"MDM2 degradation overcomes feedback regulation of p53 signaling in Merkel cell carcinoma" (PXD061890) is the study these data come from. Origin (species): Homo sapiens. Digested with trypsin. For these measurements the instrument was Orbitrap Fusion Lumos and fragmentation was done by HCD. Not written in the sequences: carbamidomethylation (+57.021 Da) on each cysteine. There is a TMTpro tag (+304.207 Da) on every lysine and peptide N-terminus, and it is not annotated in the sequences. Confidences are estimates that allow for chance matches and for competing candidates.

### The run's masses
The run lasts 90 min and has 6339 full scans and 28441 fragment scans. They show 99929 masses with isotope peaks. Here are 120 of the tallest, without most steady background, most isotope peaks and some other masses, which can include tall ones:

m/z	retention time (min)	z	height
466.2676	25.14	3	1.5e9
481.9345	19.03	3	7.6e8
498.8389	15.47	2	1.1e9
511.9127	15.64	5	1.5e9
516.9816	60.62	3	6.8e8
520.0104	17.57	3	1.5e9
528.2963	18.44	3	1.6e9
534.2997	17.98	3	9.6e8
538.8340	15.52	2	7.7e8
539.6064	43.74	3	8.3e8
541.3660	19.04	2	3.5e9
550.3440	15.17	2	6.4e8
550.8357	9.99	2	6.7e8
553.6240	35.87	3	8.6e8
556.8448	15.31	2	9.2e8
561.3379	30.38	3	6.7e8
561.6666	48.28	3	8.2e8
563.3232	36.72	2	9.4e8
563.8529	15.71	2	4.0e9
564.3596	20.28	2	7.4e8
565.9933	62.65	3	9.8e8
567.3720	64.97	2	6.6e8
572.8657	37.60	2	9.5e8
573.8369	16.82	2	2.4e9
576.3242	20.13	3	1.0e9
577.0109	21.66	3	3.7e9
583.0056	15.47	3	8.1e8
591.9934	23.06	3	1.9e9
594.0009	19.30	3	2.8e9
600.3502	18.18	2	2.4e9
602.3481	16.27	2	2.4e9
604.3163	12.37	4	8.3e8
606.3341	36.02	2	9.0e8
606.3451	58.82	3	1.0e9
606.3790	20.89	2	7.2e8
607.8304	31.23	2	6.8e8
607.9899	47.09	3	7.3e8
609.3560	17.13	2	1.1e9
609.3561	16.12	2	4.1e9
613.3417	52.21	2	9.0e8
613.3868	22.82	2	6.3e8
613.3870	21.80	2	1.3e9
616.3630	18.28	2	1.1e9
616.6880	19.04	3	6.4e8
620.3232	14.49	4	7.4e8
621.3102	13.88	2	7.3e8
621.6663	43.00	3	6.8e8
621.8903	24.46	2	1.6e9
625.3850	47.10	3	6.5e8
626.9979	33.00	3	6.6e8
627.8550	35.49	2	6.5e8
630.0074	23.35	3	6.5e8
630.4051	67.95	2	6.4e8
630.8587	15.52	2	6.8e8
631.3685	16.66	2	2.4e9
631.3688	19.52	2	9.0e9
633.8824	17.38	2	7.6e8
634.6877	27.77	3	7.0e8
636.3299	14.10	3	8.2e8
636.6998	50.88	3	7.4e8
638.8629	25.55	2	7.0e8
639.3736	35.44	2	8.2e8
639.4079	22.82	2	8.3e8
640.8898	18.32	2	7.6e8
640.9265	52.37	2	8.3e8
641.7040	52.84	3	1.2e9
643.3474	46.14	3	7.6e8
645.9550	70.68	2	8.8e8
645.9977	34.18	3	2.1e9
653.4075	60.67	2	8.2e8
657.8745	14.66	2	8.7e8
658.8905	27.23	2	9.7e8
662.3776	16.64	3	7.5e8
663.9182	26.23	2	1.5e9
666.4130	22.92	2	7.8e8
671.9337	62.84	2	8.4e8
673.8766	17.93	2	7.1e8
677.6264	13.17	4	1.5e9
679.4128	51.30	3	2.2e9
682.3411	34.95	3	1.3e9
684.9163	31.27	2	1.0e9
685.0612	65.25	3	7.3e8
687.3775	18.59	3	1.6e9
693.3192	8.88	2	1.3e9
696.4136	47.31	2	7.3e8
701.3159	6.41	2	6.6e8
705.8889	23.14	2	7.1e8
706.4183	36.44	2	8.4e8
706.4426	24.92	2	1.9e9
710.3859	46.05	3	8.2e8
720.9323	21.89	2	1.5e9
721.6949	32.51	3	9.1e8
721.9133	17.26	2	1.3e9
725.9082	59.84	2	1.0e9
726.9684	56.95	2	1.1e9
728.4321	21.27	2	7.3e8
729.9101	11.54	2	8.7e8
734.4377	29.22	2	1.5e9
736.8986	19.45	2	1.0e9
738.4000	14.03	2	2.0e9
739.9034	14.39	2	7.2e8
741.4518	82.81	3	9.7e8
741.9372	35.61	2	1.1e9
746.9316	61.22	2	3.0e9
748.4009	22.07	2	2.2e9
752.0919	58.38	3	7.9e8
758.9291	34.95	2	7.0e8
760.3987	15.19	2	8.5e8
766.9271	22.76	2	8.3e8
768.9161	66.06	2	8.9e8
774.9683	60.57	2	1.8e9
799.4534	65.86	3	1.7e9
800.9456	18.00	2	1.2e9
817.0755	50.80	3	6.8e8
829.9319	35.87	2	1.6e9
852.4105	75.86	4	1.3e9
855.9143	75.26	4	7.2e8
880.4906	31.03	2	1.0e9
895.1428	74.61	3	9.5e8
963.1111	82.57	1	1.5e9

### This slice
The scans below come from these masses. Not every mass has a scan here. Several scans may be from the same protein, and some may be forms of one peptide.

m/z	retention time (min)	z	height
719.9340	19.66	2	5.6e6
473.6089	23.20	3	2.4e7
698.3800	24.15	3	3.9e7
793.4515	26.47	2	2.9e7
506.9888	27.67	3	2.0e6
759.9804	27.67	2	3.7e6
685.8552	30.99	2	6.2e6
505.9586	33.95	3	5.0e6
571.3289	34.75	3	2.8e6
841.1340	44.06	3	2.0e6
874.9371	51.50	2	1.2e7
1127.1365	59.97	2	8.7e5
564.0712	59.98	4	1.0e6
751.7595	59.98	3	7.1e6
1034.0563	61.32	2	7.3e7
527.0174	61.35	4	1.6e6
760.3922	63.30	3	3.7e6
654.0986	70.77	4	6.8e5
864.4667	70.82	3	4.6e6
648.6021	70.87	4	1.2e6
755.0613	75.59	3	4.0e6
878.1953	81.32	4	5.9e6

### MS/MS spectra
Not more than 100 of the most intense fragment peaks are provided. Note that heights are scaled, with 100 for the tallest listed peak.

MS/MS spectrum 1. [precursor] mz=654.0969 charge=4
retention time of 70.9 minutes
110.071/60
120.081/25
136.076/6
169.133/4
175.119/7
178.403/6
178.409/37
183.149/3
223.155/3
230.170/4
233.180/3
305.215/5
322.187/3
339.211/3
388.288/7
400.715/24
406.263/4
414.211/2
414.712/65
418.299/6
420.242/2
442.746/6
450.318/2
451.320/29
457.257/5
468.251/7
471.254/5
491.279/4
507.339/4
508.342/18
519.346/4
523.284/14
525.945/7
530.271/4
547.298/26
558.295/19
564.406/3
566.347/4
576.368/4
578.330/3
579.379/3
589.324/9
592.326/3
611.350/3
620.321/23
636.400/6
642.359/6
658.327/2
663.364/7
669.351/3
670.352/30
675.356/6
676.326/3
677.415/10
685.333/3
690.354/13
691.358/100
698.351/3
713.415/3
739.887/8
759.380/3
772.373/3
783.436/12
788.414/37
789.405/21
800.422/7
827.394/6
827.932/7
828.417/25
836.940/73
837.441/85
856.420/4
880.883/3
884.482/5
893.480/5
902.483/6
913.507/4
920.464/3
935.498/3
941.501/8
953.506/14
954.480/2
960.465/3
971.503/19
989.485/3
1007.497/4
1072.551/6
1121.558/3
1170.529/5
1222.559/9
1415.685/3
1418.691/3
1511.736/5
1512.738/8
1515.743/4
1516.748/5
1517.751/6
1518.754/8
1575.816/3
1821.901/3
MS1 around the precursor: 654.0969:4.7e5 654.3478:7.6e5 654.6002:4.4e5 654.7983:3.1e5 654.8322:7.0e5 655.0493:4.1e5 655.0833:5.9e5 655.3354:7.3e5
Interpreted peaks:
ion	m/z
y1 +K	451.32
y2 +D	566.35
y3 +F	713.42
y7 2+	578.33
y9 2+ +SD[+21.9819]	690.35
y10 2+ +V	739.89
y11 +P	1575.82
y11 2+	788.41
y13 2+ +LP	893.48
b2 +GE	491.28
b3 +E	620.32
b4 +A	691.36
b5 +H	828.42
b5 2+	414.71
b6 +L	941.50
b6 2+	471.25
y13-H2O 2+	884.48
y14-NH3 2+	953.51
a3	592.33
a4	663.36
a5	800.42
a6	913.51
internal AHL	322.19
imm(H)	110.07
imm(F)	120.08
intact tag	305.22
Interpretation: GEEAHLPPVSDLTVEFDK + a sodium ion in place of a proton (+21.982 Da) (site open)
How sure: probable
From: Ankyrin repeat and LEM domain-containing protein 2 (ANKLE2, Q86XL3)

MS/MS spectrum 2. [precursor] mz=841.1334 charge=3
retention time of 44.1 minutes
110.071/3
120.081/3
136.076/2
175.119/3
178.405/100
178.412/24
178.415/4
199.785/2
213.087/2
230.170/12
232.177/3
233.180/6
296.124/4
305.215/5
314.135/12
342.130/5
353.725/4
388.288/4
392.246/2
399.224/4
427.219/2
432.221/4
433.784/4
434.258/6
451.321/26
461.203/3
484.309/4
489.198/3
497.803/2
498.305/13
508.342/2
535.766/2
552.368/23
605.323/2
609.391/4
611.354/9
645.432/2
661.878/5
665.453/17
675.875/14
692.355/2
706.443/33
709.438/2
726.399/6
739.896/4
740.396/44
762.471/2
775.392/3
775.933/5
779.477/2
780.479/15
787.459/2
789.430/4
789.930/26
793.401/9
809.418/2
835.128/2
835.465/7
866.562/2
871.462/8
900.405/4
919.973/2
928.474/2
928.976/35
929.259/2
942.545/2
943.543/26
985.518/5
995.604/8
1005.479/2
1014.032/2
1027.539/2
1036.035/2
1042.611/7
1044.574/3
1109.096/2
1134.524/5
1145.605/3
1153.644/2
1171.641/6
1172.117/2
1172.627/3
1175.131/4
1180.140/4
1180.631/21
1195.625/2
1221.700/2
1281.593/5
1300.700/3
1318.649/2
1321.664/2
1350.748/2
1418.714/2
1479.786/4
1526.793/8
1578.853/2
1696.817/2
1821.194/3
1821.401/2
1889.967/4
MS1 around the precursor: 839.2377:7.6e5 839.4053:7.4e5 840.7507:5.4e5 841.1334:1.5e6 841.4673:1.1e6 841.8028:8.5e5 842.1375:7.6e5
Interpreted peaks:
ion	m/z
y1 +K	451.32
y6	1042.61
y8 +EE	1300.70
y10 +PE	1526.79
y12 2+ +KE	1044.57
b1 +E	434.26
b2 +K	866.56
b2 2+	433.78
b3 +E	995.60
b3 2+	498.31
b5 +PE	1221.70
b5 2+	611.35
b6 +E	1350.75
b6 2+	675.88
b7 +E	1479.79
b7 2+	740.40
b12 2+	1036.04
y7-H2O	1153.64
p-H2O 3+	835.13
p-NH3 3+	835.47
imm(Y)	136.08
intact tag	305.22
Interpretation: EKEPEEELYDLSK
How sure: confident
From: Fermitin family homolog 3 (FERMT3, Q86UX7)

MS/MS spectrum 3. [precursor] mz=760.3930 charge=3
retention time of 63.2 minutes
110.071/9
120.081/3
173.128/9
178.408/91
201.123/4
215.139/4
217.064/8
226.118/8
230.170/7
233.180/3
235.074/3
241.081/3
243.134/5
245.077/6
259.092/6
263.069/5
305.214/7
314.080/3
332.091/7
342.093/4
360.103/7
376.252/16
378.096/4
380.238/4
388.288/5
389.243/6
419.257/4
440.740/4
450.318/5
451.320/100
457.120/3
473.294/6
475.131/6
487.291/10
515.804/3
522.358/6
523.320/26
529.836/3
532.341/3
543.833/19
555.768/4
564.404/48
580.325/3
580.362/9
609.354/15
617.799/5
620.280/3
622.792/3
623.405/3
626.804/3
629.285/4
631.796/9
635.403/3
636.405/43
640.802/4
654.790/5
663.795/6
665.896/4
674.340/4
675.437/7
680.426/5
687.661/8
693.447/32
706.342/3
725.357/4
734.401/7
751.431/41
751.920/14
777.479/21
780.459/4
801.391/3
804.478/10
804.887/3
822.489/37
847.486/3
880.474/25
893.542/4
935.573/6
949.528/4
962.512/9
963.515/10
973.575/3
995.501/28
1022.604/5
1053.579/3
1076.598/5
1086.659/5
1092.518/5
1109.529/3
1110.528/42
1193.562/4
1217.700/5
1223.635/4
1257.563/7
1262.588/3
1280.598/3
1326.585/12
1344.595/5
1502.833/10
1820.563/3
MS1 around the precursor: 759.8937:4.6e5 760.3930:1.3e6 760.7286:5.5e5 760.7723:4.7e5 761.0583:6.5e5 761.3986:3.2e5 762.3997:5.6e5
Interpreted peaks:
ion	m/z
y1 +K	451.32
y2 +I	564.40
y3 +E	693.45
y4 +E	822.49
y5 +L	935.57
y6 +S	1022.60
b1 +A	376.25
b2 +F	523.32
b3 +L	636.41
b4 +D	751.43
b5 +E	880.47
b6 +D	995.50
b7 +D	1110.53
b8 +M[+15.9949]	1257.56
b9 +S	1344.60
y3-H2O	675.44
y4-H2O	804.48
b7-H2O	1092.52
b8-CH4SO	1193.56
b9-CH4SO	1280.60
b9-H2O	1326.59
internal SL-CO	173.13
internal SL	201.12
internal LE-CO	215.14
internal M[+15.9949]S-H2O	217.06
internal M[+15.9949]S	235.07
internal EE-H2O	241.08
internal LE	243.13
internal DE	245.08
internal EE	259.09
internal DM[+15.9949]	263.07
internal DED-H2O	342.09
internal DED	360.10
internal DDM[+15.9949]	378.10
internal DEDD	475.13
imm(F)	120.08
intact tag	305.21
Interpretation: AFLDEDDM[+15.9949]SLEEIK
How sure: confident
From: Ankyrin repeat and LEM domain-containing protein 2 (ANKLE2, Q86XL3)

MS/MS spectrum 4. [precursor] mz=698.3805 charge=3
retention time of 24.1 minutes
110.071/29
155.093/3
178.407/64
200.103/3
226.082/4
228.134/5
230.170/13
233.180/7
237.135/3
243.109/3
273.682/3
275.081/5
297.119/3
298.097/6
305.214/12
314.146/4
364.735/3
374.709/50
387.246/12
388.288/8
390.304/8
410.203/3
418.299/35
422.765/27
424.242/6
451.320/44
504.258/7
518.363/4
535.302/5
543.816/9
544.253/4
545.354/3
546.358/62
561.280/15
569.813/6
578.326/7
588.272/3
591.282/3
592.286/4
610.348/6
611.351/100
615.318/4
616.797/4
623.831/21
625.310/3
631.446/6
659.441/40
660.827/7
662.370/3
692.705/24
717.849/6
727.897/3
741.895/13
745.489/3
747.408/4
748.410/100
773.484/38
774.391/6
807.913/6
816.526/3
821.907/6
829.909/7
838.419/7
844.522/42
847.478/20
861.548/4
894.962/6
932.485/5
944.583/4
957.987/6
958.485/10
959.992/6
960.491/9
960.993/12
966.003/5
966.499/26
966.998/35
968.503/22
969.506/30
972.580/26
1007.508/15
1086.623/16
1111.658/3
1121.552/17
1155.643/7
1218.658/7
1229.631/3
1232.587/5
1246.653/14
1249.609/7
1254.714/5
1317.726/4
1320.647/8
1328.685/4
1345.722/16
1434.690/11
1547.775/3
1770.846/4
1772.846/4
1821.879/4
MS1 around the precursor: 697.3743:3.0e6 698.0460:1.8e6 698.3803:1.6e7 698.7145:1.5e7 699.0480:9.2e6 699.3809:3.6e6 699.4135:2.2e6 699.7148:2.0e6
Interpreted peaks:
ion	m/z
y1 +K	451.32
y2 +C	611.35
y3 +H	748.41
y3 2+	374.71
y4 +V	847.48
y4 2+	424.24
y5 +C	1007.51
y5 2+	504.26
y6 +N	1121.55
y6 2+	561.28
y7 +Q	1249.61
y7 2+	625.31
y8 +A	1320.65
y8 2+	660.83
y9 +N	1434.69
y9 2+	717.85
y10 +I	1547.78
y10 2+	774.39
y11 2+ +Q	838.42
b1 +L	418.30
b2 +Q	546.36
b3 +I	659.44
b4 +N	773.48
b5 +A	844.52
b6 +Q	972.58
b7 +N	1086.62
b8 +C	1246.65
b9 +V	1345.72
b10 2+ +H	741.90
b11 2+ +C	821.91
y7-NH3	1232.59
y7-NH3 2+	616.80
y11-NH3 2+	829.91
b8-NH3	1229.63
b9-NH3	1328.69
a1	390.30
a2	518.36
a3	631.45
a4	745.49
a5	816.53
a6	944.58
a8	1218.66
a9	1317.73
p-NH3 3+	692.71
internal AQ	200.10
internal IN	228.13
internal VH	237.14
internal QN	243.11
internal NC	275.08
internal HC	298.10
internal NAQ	314.15
imm(H)	110.07
intact tag	305.21
Interpretation: LQINAQNCVHCK
How sure: confident
From: Electron transfer flavoprotein-ubiquinone oxidoreductase, mitochondrial (ETFDH, Q16134)

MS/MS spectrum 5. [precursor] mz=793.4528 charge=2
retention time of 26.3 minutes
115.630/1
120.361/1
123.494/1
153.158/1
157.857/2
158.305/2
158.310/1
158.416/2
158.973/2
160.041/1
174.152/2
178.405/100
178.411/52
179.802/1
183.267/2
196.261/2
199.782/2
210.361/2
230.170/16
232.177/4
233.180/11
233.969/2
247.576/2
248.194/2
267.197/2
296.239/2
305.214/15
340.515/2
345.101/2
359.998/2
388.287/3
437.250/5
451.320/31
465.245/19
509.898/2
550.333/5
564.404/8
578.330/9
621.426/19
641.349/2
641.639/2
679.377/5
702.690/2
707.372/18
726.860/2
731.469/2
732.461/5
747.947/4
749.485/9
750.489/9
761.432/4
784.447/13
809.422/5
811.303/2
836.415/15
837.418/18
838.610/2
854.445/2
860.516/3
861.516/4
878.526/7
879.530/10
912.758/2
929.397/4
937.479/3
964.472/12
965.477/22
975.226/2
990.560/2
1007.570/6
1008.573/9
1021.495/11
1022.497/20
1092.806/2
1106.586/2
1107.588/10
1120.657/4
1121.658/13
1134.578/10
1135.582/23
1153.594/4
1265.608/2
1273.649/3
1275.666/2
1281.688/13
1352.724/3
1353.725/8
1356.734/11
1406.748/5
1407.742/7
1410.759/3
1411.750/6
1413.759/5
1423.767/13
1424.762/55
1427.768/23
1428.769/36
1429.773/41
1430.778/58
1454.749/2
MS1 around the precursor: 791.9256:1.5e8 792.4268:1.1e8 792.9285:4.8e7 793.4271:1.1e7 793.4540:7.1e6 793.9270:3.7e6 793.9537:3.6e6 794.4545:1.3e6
Interpreted peaks:
ion	m/z
y1 +K	451.32
y2 +L	564.40
y3 +G	621.43
y4 +Q	749.49
y5 +E	878.53
y6 +E	1007.57
y7 +L	1120.66
b1 +C	465.25
b2 +L	578.33
b3 +E	707.37
b4 +E	836.42
b5 +Q	964.47
b6 +G	1021.50
b7 +L	1134.58
y4-H2O	731.47
y4-NH3	732.46
y5-H2O	860.52
a1	437.25
a2	550.33
a3	679.38
a7	1106.59
intact tag	305.21
y4 M+1	750.49
b4 M+1	837.42
y5-H2O M+1	861.52
y5 M+1	879.53
b5 M+1	965.48
y6 M+1	1008.57
b6 M+1	1022.50
a7 M+1	1107.59
y7 M+1	1121.66
b7 M+1	1135.58
Interpretation: CLEEQGLK via the M+1 peak
How sure: probable
From: CTP synthase 1 (CTPS1, P17812)

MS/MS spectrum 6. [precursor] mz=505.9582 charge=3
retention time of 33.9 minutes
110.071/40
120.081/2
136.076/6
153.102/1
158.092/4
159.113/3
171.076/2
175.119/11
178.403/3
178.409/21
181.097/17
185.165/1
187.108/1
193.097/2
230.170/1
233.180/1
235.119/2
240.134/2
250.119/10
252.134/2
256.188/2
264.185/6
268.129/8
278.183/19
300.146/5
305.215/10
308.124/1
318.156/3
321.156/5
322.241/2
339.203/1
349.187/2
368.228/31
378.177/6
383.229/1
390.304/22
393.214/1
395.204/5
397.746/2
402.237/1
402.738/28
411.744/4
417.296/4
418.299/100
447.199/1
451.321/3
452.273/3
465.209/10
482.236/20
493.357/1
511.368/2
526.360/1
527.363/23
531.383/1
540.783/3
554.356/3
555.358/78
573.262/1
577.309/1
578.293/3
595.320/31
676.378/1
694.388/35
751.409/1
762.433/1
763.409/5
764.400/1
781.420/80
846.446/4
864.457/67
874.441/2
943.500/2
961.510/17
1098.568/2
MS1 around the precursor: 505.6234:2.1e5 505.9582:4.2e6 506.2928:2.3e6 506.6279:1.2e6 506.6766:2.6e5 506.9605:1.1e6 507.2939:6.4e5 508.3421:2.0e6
Interpreted peaks:
ion	m/z
y1 +R	175.12
y3 +GY	395.20
y4 +S	482.24
y5 +I	595.32
y6 +V	694.39
y7 +S	781.42
y8 +T[-18.0106]	864.46
y9 +P	961.51
y10 +H	1098.57
b1 +I	418.30
b2 +H	555.36
b2 2+	278.18
b4 2+ +PT[-18.0106]	368.23
b5 2+ +S	411.74
y1-NH3	158.09
y2-NH3	321.16
y3-NH3	378.18
y4-NH3	465.21
y5-H2O	577.31
y5-NH3	578.29
y6-H2O	676.38
y7-H2O	763.41
y7-NH3	764.40
y8-H2O	846.45
y9-H2O	943.50
y10-H2O 2+	540.78
b5-H2O 2+	402.74
b6-H2O 2+	452.27
a1	390.30
a2	527.36
internal PT[-18.0106]-CO	153.10
internal SV-CO	159.11
internal T[-18.0106]S	171.08
internal PT[-18.0106]	181.10
internal SV	187.11
internal HP	235.12
internal PT[-18.0106]S-H2O	250.12
internal PT[-18.0106]S	268.13
internal HPT[-18.0106]-H2O	300.15
internal SGY	308.12
internal HPT[-18.0106]	318.16
internal T[-18.0106]SVI	383.23
imm(H)	110.07
imm(Y)	136.08
intact tag	305.22
Interpretation: IHPT[-18.0106]SVISGYR
How sure: probable
From: T-complex protein 1 subunit alpha (TCP1, P17987)

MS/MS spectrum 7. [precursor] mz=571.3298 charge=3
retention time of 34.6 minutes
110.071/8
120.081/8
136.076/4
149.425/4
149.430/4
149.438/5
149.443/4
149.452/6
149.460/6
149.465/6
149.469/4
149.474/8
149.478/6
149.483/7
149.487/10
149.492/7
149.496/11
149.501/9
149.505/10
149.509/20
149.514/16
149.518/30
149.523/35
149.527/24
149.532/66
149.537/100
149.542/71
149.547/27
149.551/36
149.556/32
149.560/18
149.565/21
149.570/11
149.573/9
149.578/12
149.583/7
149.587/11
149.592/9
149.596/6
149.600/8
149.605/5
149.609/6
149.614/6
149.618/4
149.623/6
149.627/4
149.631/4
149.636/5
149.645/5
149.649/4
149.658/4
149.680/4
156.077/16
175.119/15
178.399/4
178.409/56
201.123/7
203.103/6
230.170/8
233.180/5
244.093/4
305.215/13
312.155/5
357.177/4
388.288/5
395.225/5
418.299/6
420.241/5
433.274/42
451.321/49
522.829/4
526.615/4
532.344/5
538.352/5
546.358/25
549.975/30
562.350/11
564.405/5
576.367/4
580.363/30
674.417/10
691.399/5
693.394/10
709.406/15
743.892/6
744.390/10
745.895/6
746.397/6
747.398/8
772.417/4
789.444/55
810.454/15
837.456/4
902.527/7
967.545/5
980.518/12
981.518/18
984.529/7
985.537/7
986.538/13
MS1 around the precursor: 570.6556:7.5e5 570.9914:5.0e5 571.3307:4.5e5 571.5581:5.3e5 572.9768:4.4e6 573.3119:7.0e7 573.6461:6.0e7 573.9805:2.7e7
Interpreted peaks:
ion	m/z
y1 +K	451.32
y2 +E	580.36
y3 +E	709.41
y4 +T	810.45
b1 +Q	433.27
b2 +L	546.36
b3 +Q	674.42
b4 +D	789.44
b5 +L	902.53
y2-H2O	562.35
y3-H2O	691.40
b4-NH3	772.42
internal LQD	357.18
intact tag	305.22
Interpretation: QLQDLTEEK
How sure: confident
From: ERC protein 2 (ERC2, O15083)

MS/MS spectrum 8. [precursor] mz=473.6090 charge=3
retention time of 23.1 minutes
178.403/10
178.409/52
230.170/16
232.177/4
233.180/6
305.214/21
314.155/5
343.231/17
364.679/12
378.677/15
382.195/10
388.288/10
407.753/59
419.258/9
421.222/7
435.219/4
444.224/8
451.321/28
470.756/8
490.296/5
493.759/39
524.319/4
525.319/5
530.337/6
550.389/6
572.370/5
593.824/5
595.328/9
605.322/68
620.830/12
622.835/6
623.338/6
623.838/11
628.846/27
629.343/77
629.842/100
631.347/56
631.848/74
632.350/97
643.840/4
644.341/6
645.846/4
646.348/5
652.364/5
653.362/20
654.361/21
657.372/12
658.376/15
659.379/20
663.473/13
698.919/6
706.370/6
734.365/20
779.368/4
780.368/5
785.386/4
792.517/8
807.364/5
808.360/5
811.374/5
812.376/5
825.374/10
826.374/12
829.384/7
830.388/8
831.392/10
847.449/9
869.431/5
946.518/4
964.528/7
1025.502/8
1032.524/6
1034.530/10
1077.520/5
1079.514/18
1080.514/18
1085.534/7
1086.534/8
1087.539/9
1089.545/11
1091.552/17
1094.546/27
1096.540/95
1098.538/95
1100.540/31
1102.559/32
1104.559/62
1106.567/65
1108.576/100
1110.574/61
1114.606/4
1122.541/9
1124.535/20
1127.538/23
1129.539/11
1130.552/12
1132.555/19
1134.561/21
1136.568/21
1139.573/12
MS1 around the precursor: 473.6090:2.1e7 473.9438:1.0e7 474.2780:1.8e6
Interpreted peaks:
ion	m/z
y1 +K	451.32
y2 +V	550.39
y3 +L	663.47
y4 2+ +E[+21.9819]	407.75
b1 +N	419.26
b2 +A	490.30
b3 +D	605.32
b5 +E[+21.9819]L	869.43
intact tag	305.21
Interpretation: NADELVK + a sodium ion in place of a proton (+21.982 Da) (site open)
How sure: possible
From: T-complex protein 1 subunit alpha (TCP1, P17987), if the peptide is right

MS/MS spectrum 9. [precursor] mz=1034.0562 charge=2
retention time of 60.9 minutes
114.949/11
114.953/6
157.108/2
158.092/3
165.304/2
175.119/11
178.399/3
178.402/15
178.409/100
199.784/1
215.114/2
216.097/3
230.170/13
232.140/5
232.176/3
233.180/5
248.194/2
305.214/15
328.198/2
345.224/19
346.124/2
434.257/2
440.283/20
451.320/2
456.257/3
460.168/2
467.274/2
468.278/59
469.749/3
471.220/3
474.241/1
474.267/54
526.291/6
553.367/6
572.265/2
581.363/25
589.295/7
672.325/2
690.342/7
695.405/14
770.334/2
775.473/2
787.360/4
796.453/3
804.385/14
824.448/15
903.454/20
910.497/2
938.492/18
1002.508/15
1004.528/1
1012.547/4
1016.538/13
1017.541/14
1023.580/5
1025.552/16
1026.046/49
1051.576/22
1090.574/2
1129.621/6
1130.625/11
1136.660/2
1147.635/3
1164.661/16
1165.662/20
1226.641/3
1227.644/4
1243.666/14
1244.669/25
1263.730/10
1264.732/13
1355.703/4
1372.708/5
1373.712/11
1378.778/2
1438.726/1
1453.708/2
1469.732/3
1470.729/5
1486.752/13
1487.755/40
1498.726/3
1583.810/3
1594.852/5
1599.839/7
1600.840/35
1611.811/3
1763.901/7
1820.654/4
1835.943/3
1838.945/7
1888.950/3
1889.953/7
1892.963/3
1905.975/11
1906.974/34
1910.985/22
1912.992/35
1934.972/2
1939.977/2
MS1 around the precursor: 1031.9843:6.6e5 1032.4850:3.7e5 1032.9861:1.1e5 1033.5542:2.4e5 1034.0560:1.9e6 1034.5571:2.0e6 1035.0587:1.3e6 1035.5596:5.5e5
Interpreted peaks:
ion	m/z
y1 +R	175.12
y2 +G	232.14
y3 +L	345.22
y4 +E	474.27
y5 +D	589.30
y6 +T	690.34
y7 +N	804.39
y8 +V	903.45
y9 +I	1016.54
y10 +L	1129.62
y11 +N	1243.67
y12 +E	1372.71
y13 +N	1486.75
y14 +I	1599.84
b1 +Y	468.28
b2 +I	581.36
b3 +N	695.41
b4 +E	824.45
b5 +N	938.49
b6 +L	1051.58
b7 +I	1164.66
b8 +V	1263.73
y1-H2O	157.11
y1-NH3	158.09
y2-NH3	215.11
y3-NH3	328.20
y4-H2O	456.26
y5-NH3	572.27
y6-H2O	672.33
y7-NH3	787.36
y11-NH3	1226.64
y13-NH3	1469.73
b7-NH3	1147.64
a1	440.28
a2	553.37
a4	796.45
a5	910.50
a6	1023.58
a7	1136.66
p-NH3 2+	1025.55
internal NT	216.10
internal TDE	346.12
internal NTDE	460.17
internal INEN	471.22
intact tag	305.21
y9 M+1	1017.54
b7 M+1	1165.66
y11-NH3 M+1	1227.64
b8 M+1	1264.73
Interpretation: YINENLIVNTDELGR
How sure: confident
From: T-complex protein 1 subunit alpha (TCP1, P17987)

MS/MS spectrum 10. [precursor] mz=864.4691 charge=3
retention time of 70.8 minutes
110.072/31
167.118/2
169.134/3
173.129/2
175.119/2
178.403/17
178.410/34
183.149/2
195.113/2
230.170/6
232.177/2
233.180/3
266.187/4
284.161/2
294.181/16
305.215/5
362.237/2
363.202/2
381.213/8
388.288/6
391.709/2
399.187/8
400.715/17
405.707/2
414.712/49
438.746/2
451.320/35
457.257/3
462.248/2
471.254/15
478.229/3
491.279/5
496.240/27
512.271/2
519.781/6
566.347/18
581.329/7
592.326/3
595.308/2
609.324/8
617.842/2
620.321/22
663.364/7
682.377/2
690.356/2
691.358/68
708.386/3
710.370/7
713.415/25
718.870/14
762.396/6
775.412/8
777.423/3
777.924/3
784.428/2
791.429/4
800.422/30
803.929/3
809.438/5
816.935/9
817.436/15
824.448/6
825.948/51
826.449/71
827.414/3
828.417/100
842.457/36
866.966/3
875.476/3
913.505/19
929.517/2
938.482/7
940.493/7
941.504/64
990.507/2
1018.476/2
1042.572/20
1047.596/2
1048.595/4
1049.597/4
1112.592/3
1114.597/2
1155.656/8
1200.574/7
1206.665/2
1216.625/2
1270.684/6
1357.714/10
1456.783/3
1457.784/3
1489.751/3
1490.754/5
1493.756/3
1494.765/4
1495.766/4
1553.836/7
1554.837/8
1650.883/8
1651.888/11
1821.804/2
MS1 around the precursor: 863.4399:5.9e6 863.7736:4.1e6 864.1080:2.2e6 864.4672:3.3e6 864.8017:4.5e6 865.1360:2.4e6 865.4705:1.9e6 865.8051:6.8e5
Against scan 1, the neutral mass is about 21.97 Da lighter. Shared peaks include scan 1's b4, b5, b5 2+, b6, b6 2+, y1, y2 and y3. Shifted by that mass, divided by the ion's charge: that scan's y11 to 1553.84, y11 2+ to 777.42.
Interpreted peaks:
ion	m/z
y1 +K	451.32
y2 +D	566.35
y3 +F	713.42
y4 +E	842.46
y6 +TV	1042.57
y7 +L	1155.66
y8 +D	1270.68
y9 +S	1357.71
y10 +V	1456.78
y11 +P	1553.84
y11 2+	777.42
b1 +G	362.24
b2 +E	491.28
b3 +E	620.32
b4 +A	691.36
b5 +H	828.42
b5 2+	414.71
b6 +L	941.50
b6 2+	471.25
b7 2+ +P	519.78
b9 2+ +PV	617.84
b11 2+ +SD	718.87
b12 2+ +L	775.41
b14 2+ +TV	875.48
y4-H2O	824.45
y12-NH3 2+	817.44
b5-H2O 2+	405.71
b6-H2O 2+	462.25
b13-H2O 2+	816.94
a3	592.33
a4	663.36
a5	800.42
a6	913.51
internal PP-CO	167.12
internal PP	195.11
internal PVS	284.16
internal PPV	294.18
internal PPVS	381.21
internal PVSD	399.19
internal PPVSD	496.24
internal PVSDL	512.27
internal PPVSDL	609.32
imm(H)	110.07
intact tag	305.22
y11 2+ M+1	777.92
y10 M+1	1457.78
y11 M+1	1554.84
Interpretation: GEEAHLPPVSDLTVEFDK
How sure: confident
From: Ankyrin repeat and LEM domain-containing protein 2 (ANKLE2, Q86XL3)

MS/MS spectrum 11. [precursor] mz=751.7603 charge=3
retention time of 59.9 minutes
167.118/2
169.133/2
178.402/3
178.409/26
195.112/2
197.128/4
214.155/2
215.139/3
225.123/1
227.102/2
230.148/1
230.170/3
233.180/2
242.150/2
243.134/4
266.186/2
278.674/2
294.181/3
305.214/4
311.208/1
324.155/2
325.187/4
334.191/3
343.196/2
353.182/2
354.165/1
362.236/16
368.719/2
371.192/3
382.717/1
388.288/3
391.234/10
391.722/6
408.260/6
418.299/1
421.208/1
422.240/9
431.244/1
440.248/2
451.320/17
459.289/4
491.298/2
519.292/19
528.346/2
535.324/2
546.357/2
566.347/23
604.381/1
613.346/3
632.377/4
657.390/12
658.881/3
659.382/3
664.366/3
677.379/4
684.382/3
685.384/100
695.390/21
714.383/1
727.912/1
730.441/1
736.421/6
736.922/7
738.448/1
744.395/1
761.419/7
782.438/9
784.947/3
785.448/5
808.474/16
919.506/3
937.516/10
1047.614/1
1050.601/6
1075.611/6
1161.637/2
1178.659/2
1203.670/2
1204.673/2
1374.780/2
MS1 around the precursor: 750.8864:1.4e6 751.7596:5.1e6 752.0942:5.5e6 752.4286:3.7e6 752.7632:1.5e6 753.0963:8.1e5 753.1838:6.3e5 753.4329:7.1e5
Interpreted peaks:
ion	m/z
y1 +K	451.32
y2 +D	566.35
y3 +E	695.39
y4 +L	808.47
y5 +E	937.52
y6 +L	1050.60
y7 +Q	1178.66
y9 +PV	1374.78
y10 2+ +P	736.42
y11 2+ +P	784.95
b1 +G	362.24
b2 +P	459.29
b4 +PE	685.38
b5 +P	782.44
b8 +PPV	1075.61
b9 +Q	1203.67
y3-H2O	677.38
y5-H2O	919.51
y7-NH3	1161.64
y10-NH3 2+	727.91
a3	528.35
a4	657.39
a8	1047.61
internal PP-CO	167.12
internal PV-CO	169.13
internal PP	195.11
internal PV	197.13
internal QL-CO	214.16
internal LE-CO	215.14
internal LE-H2O	225.12
internal PE	227.10
internal QL	242.15
internal LE	243.13
internal PPV	294.18
internal PPE	324.16
internal PVQ	325.19
internal QLE-H2O	353.18
internal QLE	371.19
internal PPPV	391.23
internal PPEP	421.21
internal PPVQ	422.24
internal PPPVQ	519.29
internal PPVQL	535.32
internal PPPVQL	632.38
internal PPVQLE	664.37
intact tag	305.21
y10 2+ M+1	736.92
y11 2+ M+1	785.45
b9 M+1	1204.67
Interpretation: GPPEPPPVQLELEDK
How sure: confident
From: Probable ATP-dependent RNA helicase DHX37 (DHX37, Q8IY37)

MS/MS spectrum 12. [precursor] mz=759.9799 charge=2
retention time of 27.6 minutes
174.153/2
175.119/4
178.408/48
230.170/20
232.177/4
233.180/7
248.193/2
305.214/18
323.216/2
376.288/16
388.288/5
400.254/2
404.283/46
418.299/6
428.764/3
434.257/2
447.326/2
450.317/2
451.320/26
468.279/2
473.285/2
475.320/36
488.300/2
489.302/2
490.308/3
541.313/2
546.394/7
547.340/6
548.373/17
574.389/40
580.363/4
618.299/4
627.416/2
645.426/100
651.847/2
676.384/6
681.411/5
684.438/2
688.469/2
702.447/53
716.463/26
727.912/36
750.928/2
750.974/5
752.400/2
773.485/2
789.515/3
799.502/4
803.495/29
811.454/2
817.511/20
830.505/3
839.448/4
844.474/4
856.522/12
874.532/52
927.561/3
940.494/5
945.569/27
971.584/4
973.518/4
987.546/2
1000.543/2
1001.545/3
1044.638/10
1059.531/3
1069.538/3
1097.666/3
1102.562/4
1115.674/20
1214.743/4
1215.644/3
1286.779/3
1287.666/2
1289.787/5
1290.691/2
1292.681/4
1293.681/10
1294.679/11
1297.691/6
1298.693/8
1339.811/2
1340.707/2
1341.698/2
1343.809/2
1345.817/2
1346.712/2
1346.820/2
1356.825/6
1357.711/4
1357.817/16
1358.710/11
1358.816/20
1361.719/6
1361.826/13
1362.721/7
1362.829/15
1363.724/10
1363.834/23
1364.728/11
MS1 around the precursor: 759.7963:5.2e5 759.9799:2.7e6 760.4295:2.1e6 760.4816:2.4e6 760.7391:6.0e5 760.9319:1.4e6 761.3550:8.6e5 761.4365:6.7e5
Interpreted peaks:
ion	m/z
y1 +K	451.32
y2 +P	548.37
y4 +GP	702.45
y5 +T	803.50
y7 +AA	945.57
y7 2+	473.29
y8 +V	1044.64
y9 +A	1115.67
b1 +V	404.28
b2 +A	475.32
b3 +V	574.39
b4 +A	645.43
b5 +A	716.46
b6 +T	817.51
b7 +G	874.53
b8 +P	971.58
y4-H2O	684.44
y6-H2O 2+	428.76
y7-H2O	927.56
y9-H2O	1097.67
b4-H2O	627.42
b6-H2O	799.50
b7-H2O	856.52
a1	376.29
a2	447.33
a3	546.39
a5	688.47
a6	789.52
p-H2O 2+	750.97
intact tag	305.21
Interpretation: VAVAATGPPK
How sure: confident
From: Immunoglobulin superfamily containing leucine-rich repeat protein 2 (ISLR2, Q6UXK2)
Probable second peptide in the scan: LEEYTEK/2 at m/z 760.43, with b2 547.34, y2 580.36, b3 676.38, y3 681.41, b4 839.45, y4 844.47, b5 940.49, y5 973.52, b6 1069.54, y6 1102.56

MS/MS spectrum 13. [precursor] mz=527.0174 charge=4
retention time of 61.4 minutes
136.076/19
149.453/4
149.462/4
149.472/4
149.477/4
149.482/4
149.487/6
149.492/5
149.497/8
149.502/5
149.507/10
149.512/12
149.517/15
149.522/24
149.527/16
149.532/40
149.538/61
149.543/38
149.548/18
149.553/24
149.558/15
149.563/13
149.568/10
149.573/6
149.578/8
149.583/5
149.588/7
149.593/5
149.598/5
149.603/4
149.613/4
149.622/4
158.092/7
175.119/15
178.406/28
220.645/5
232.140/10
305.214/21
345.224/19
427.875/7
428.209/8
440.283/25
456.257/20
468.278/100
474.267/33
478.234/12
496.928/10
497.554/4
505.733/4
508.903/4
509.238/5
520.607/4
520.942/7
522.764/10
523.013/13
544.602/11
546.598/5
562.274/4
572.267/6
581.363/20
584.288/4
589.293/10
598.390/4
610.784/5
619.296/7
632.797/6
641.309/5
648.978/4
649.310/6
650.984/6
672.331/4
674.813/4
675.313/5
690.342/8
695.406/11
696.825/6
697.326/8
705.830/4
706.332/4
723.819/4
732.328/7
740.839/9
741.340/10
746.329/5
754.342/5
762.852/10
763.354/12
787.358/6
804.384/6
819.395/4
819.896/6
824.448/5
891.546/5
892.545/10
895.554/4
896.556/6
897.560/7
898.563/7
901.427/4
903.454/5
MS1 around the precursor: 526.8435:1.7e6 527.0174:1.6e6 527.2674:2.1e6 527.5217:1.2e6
Interpreted peaks: nothing assigned
Interpretation: unknown

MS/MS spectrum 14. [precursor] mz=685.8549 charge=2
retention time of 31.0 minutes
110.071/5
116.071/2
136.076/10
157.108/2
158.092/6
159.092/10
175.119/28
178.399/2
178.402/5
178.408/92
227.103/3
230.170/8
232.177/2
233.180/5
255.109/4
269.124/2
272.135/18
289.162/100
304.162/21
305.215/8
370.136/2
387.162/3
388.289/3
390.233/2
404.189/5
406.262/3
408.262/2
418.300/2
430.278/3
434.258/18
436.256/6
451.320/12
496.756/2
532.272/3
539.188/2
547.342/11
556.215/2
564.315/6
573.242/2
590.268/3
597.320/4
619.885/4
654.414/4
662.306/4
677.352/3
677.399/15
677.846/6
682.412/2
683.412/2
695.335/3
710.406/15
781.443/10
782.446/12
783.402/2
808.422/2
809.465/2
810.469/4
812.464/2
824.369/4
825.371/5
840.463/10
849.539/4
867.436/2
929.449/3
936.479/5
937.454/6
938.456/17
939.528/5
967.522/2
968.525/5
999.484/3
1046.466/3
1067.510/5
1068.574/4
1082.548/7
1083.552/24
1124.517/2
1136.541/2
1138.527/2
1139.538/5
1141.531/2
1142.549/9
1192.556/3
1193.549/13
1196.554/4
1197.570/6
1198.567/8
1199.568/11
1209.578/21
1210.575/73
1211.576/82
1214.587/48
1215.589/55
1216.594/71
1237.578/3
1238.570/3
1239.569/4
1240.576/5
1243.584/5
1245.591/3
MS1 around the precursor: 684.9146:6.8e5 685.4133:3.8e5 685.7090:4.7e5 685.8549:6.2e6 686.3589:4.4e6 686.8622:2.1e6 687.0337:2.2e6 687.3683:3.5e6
Interpreted peaks:
ion	m/z
y1 +R	175.12
y2 +N	289.16
y3 +D	404.19
y4 +W	590.27
y6 +YA	824.37
y7 +L	937.45
b1 +E	434.26
b2 +L	547.34
b3 +Y	710.41
b4 +A	781.44
b5 +W	967.52
b6 +D	1082.55
y1-H2O	157.11
y1-NH3	158.09
y2-NH3	272.14
y3-NH3	387.16
y4-NH3	573.24
a1	406.26
a3	682.41
a5	939.53
imm(Y)	136.08
imm(W)	159.09
intact tag	305.22
Interpretation: ELYAWDNR
How sure: confident
From: Protein cordon-bleu (COBL, O75128)

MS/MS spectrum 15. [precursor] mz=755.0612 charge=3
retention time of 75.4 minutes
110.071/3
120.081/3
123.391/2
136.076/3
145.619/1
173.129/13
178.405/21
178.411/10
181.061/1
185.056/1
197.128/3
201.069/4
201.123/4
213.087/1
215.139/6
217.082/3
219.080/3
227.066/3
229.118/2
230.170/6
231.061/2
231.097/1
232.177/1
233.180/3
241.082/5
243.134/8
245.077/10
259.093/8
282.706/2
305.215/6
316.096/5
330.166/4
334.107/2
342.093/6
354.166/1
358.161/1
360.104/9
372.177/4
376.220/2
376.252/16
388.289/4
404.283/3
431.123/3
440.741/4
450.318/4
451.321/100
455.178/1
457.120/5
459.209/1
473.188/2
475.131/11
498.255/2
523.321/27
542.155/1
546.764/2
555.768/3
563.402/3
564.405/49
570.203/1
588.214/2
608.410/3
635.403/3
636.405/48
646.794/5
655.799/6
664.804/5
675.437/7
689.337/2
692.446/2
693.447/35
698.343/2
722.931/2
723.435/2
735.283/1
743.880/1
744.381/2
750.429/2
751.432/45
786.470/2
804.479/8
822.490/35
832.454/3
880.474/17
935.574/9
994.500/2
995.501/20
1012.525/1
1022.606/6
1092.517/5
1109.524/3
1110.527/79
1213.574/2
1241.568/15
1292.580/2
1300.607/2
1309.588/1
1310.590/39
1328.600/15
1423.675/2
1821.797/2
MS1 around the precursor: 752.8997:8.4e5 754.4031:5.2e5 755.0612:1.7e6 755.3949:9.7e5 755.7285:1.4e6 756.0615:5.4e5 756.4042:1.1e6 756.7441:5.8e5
Compared with scan 3, this peptide measures about 16.00 Da lighter. Recurring here: scan 3's b6, b7, y1, y2, y3, y4, y5 and y6. Shifted by that mass: scan 3's b8 to 1241.57, b9 to 1328.60.
Interpreted peaks:
ion	m/z
y1 +K	451.32
y2 +I	564.41
y2 2+	282.71
y3 +E	693.45
y4 +E	822.49
y5 +L	935.57
y6 +S	1022.61
b1 +A	376.25
b2 +F	523.32
b3 +L	636.41
b4 +D	751.43
b5 +E	880.47
b6 +D	995.50
b7 +D	1110.53
b8 +M	1241.57
b9 +S	1328.60
y3-H2O	675.44
y4-H2O	804.48
b7-H2O	1092.52
b9-H2O	1310.59
b10-H2O	1423.68
a3	608.41
a4	723.44
a8	1213.57
a9	1300.61
internal SL-CO	173.13
internal MS-H2O	201.07
internal SL	201.12
internal LE-CO	215.14
internal DE-CO	217.08
internal MS	219.08
internal DE-H2O	227.07
internal LD	229.12
internal DD	231.06
internal EE-CO	231.10
internal EE-H2O	241.08
internal LE	243.13
internal DE	245.08
internal EE	259.09
internal DMS-H2O	316.10
internal SLE	330.17
internal DMS	334.11
internal DED-H2O	342.09
internal LEE-H2O	354.17
internal LDE	358.16
internal DED	360.10
internal LEE	372.18
internal SLEE	459.21
internal LDED	473.19
internal DEDD	475.13
imm(F)	120.08
intact tag	305.22
Interpretation: AFLDEDDMSLEEIK
How sure: confident
From: Ankyrin repeat and LEM domain-containing protein 2 (ANKLE2, Q86XL3)

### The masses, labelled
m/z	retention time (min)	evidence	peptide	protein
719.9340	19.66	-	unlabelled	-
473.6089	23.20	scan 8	NADELVK, carrying a sodium ion in place of a proton (+21.982 Da) at an undetermined site (only a guess)	TCP1, if the peptide is right
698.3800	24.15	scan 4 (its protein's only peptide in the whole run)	LQINAQNCVHCK	ETFDH (rests on one peptide)
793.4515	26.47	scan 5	CLEEQGLK via the M+1 peak	CTPS1
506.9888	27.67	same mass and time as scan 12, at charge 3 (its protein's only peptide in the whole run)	VAVAATGPPK	ISLR2 (rests on one peptide)
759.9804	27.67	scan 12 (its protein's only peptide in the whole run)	VAVAATGPPK	ISLR2 (rests on one peptide)
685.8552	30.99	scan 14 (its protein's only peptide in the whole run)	ELYAWDNR	COBL (rests on one peptide)
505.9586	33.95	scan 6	IHPT[-18.0106]SVISGYR	TCP1
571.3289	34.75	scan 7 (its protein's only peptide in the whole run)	QLQDLTEEK	ERC2 (rests on one peptide)
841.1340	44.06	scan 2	EKEPEEELYDLSK	FERMT3
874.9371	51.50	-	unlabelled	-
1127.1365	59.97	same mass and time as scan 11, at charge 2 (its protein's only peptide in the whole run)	GPPEPPPVQLELEDK	DHX37 (rests on one peptide)
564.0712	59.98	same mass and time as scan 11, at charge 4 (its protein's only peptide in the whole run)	GPPEPPPVQLELEDK	DHX37 (rests on one peptide)
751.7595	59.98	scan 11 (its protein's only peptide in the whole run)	GPPEPPPVQLELEDK	DHX37 (rests on one peptide)
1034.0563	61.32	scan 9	YINENLIVNTDELGR	TCP1
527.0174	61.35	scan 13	unlabelled	-
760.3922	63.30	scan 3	AFLDEDDM[+15.9949]SLEEIK	ANKLE2
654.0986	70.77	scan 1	GEEAHLPPVSDLTVEFDK, carrying a sodium ion in place of a proton (+21.982 Da) at an undetermined site	ANKLE2
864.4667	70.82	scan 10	GEEAHLPPVSDLTVEFDK	ANKLE2
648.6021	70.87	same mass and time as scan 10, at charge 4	GEEAHLPPVSDLTVEFDK	ANKLE2
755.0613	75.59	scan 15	AFLDEDDMSLEEIK	ANKLE2
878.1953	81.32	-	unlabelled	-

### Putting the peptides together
- Scans 1, 3, 10 and 15: 2 peptides of Ankyrin repeat and LEM domain-containing protein 2 (ANKLE2, Q86XL3). These scans cover residues 639-652 and 721-738 of its 938 residues.
- Scans 6 and 9: 2 peptides of T-complex protein 1 subunit alpha (TCP1, P17987). These scans cover residues 112-122 and 131-145 of its 556 residues. Scan 8 may belong here too.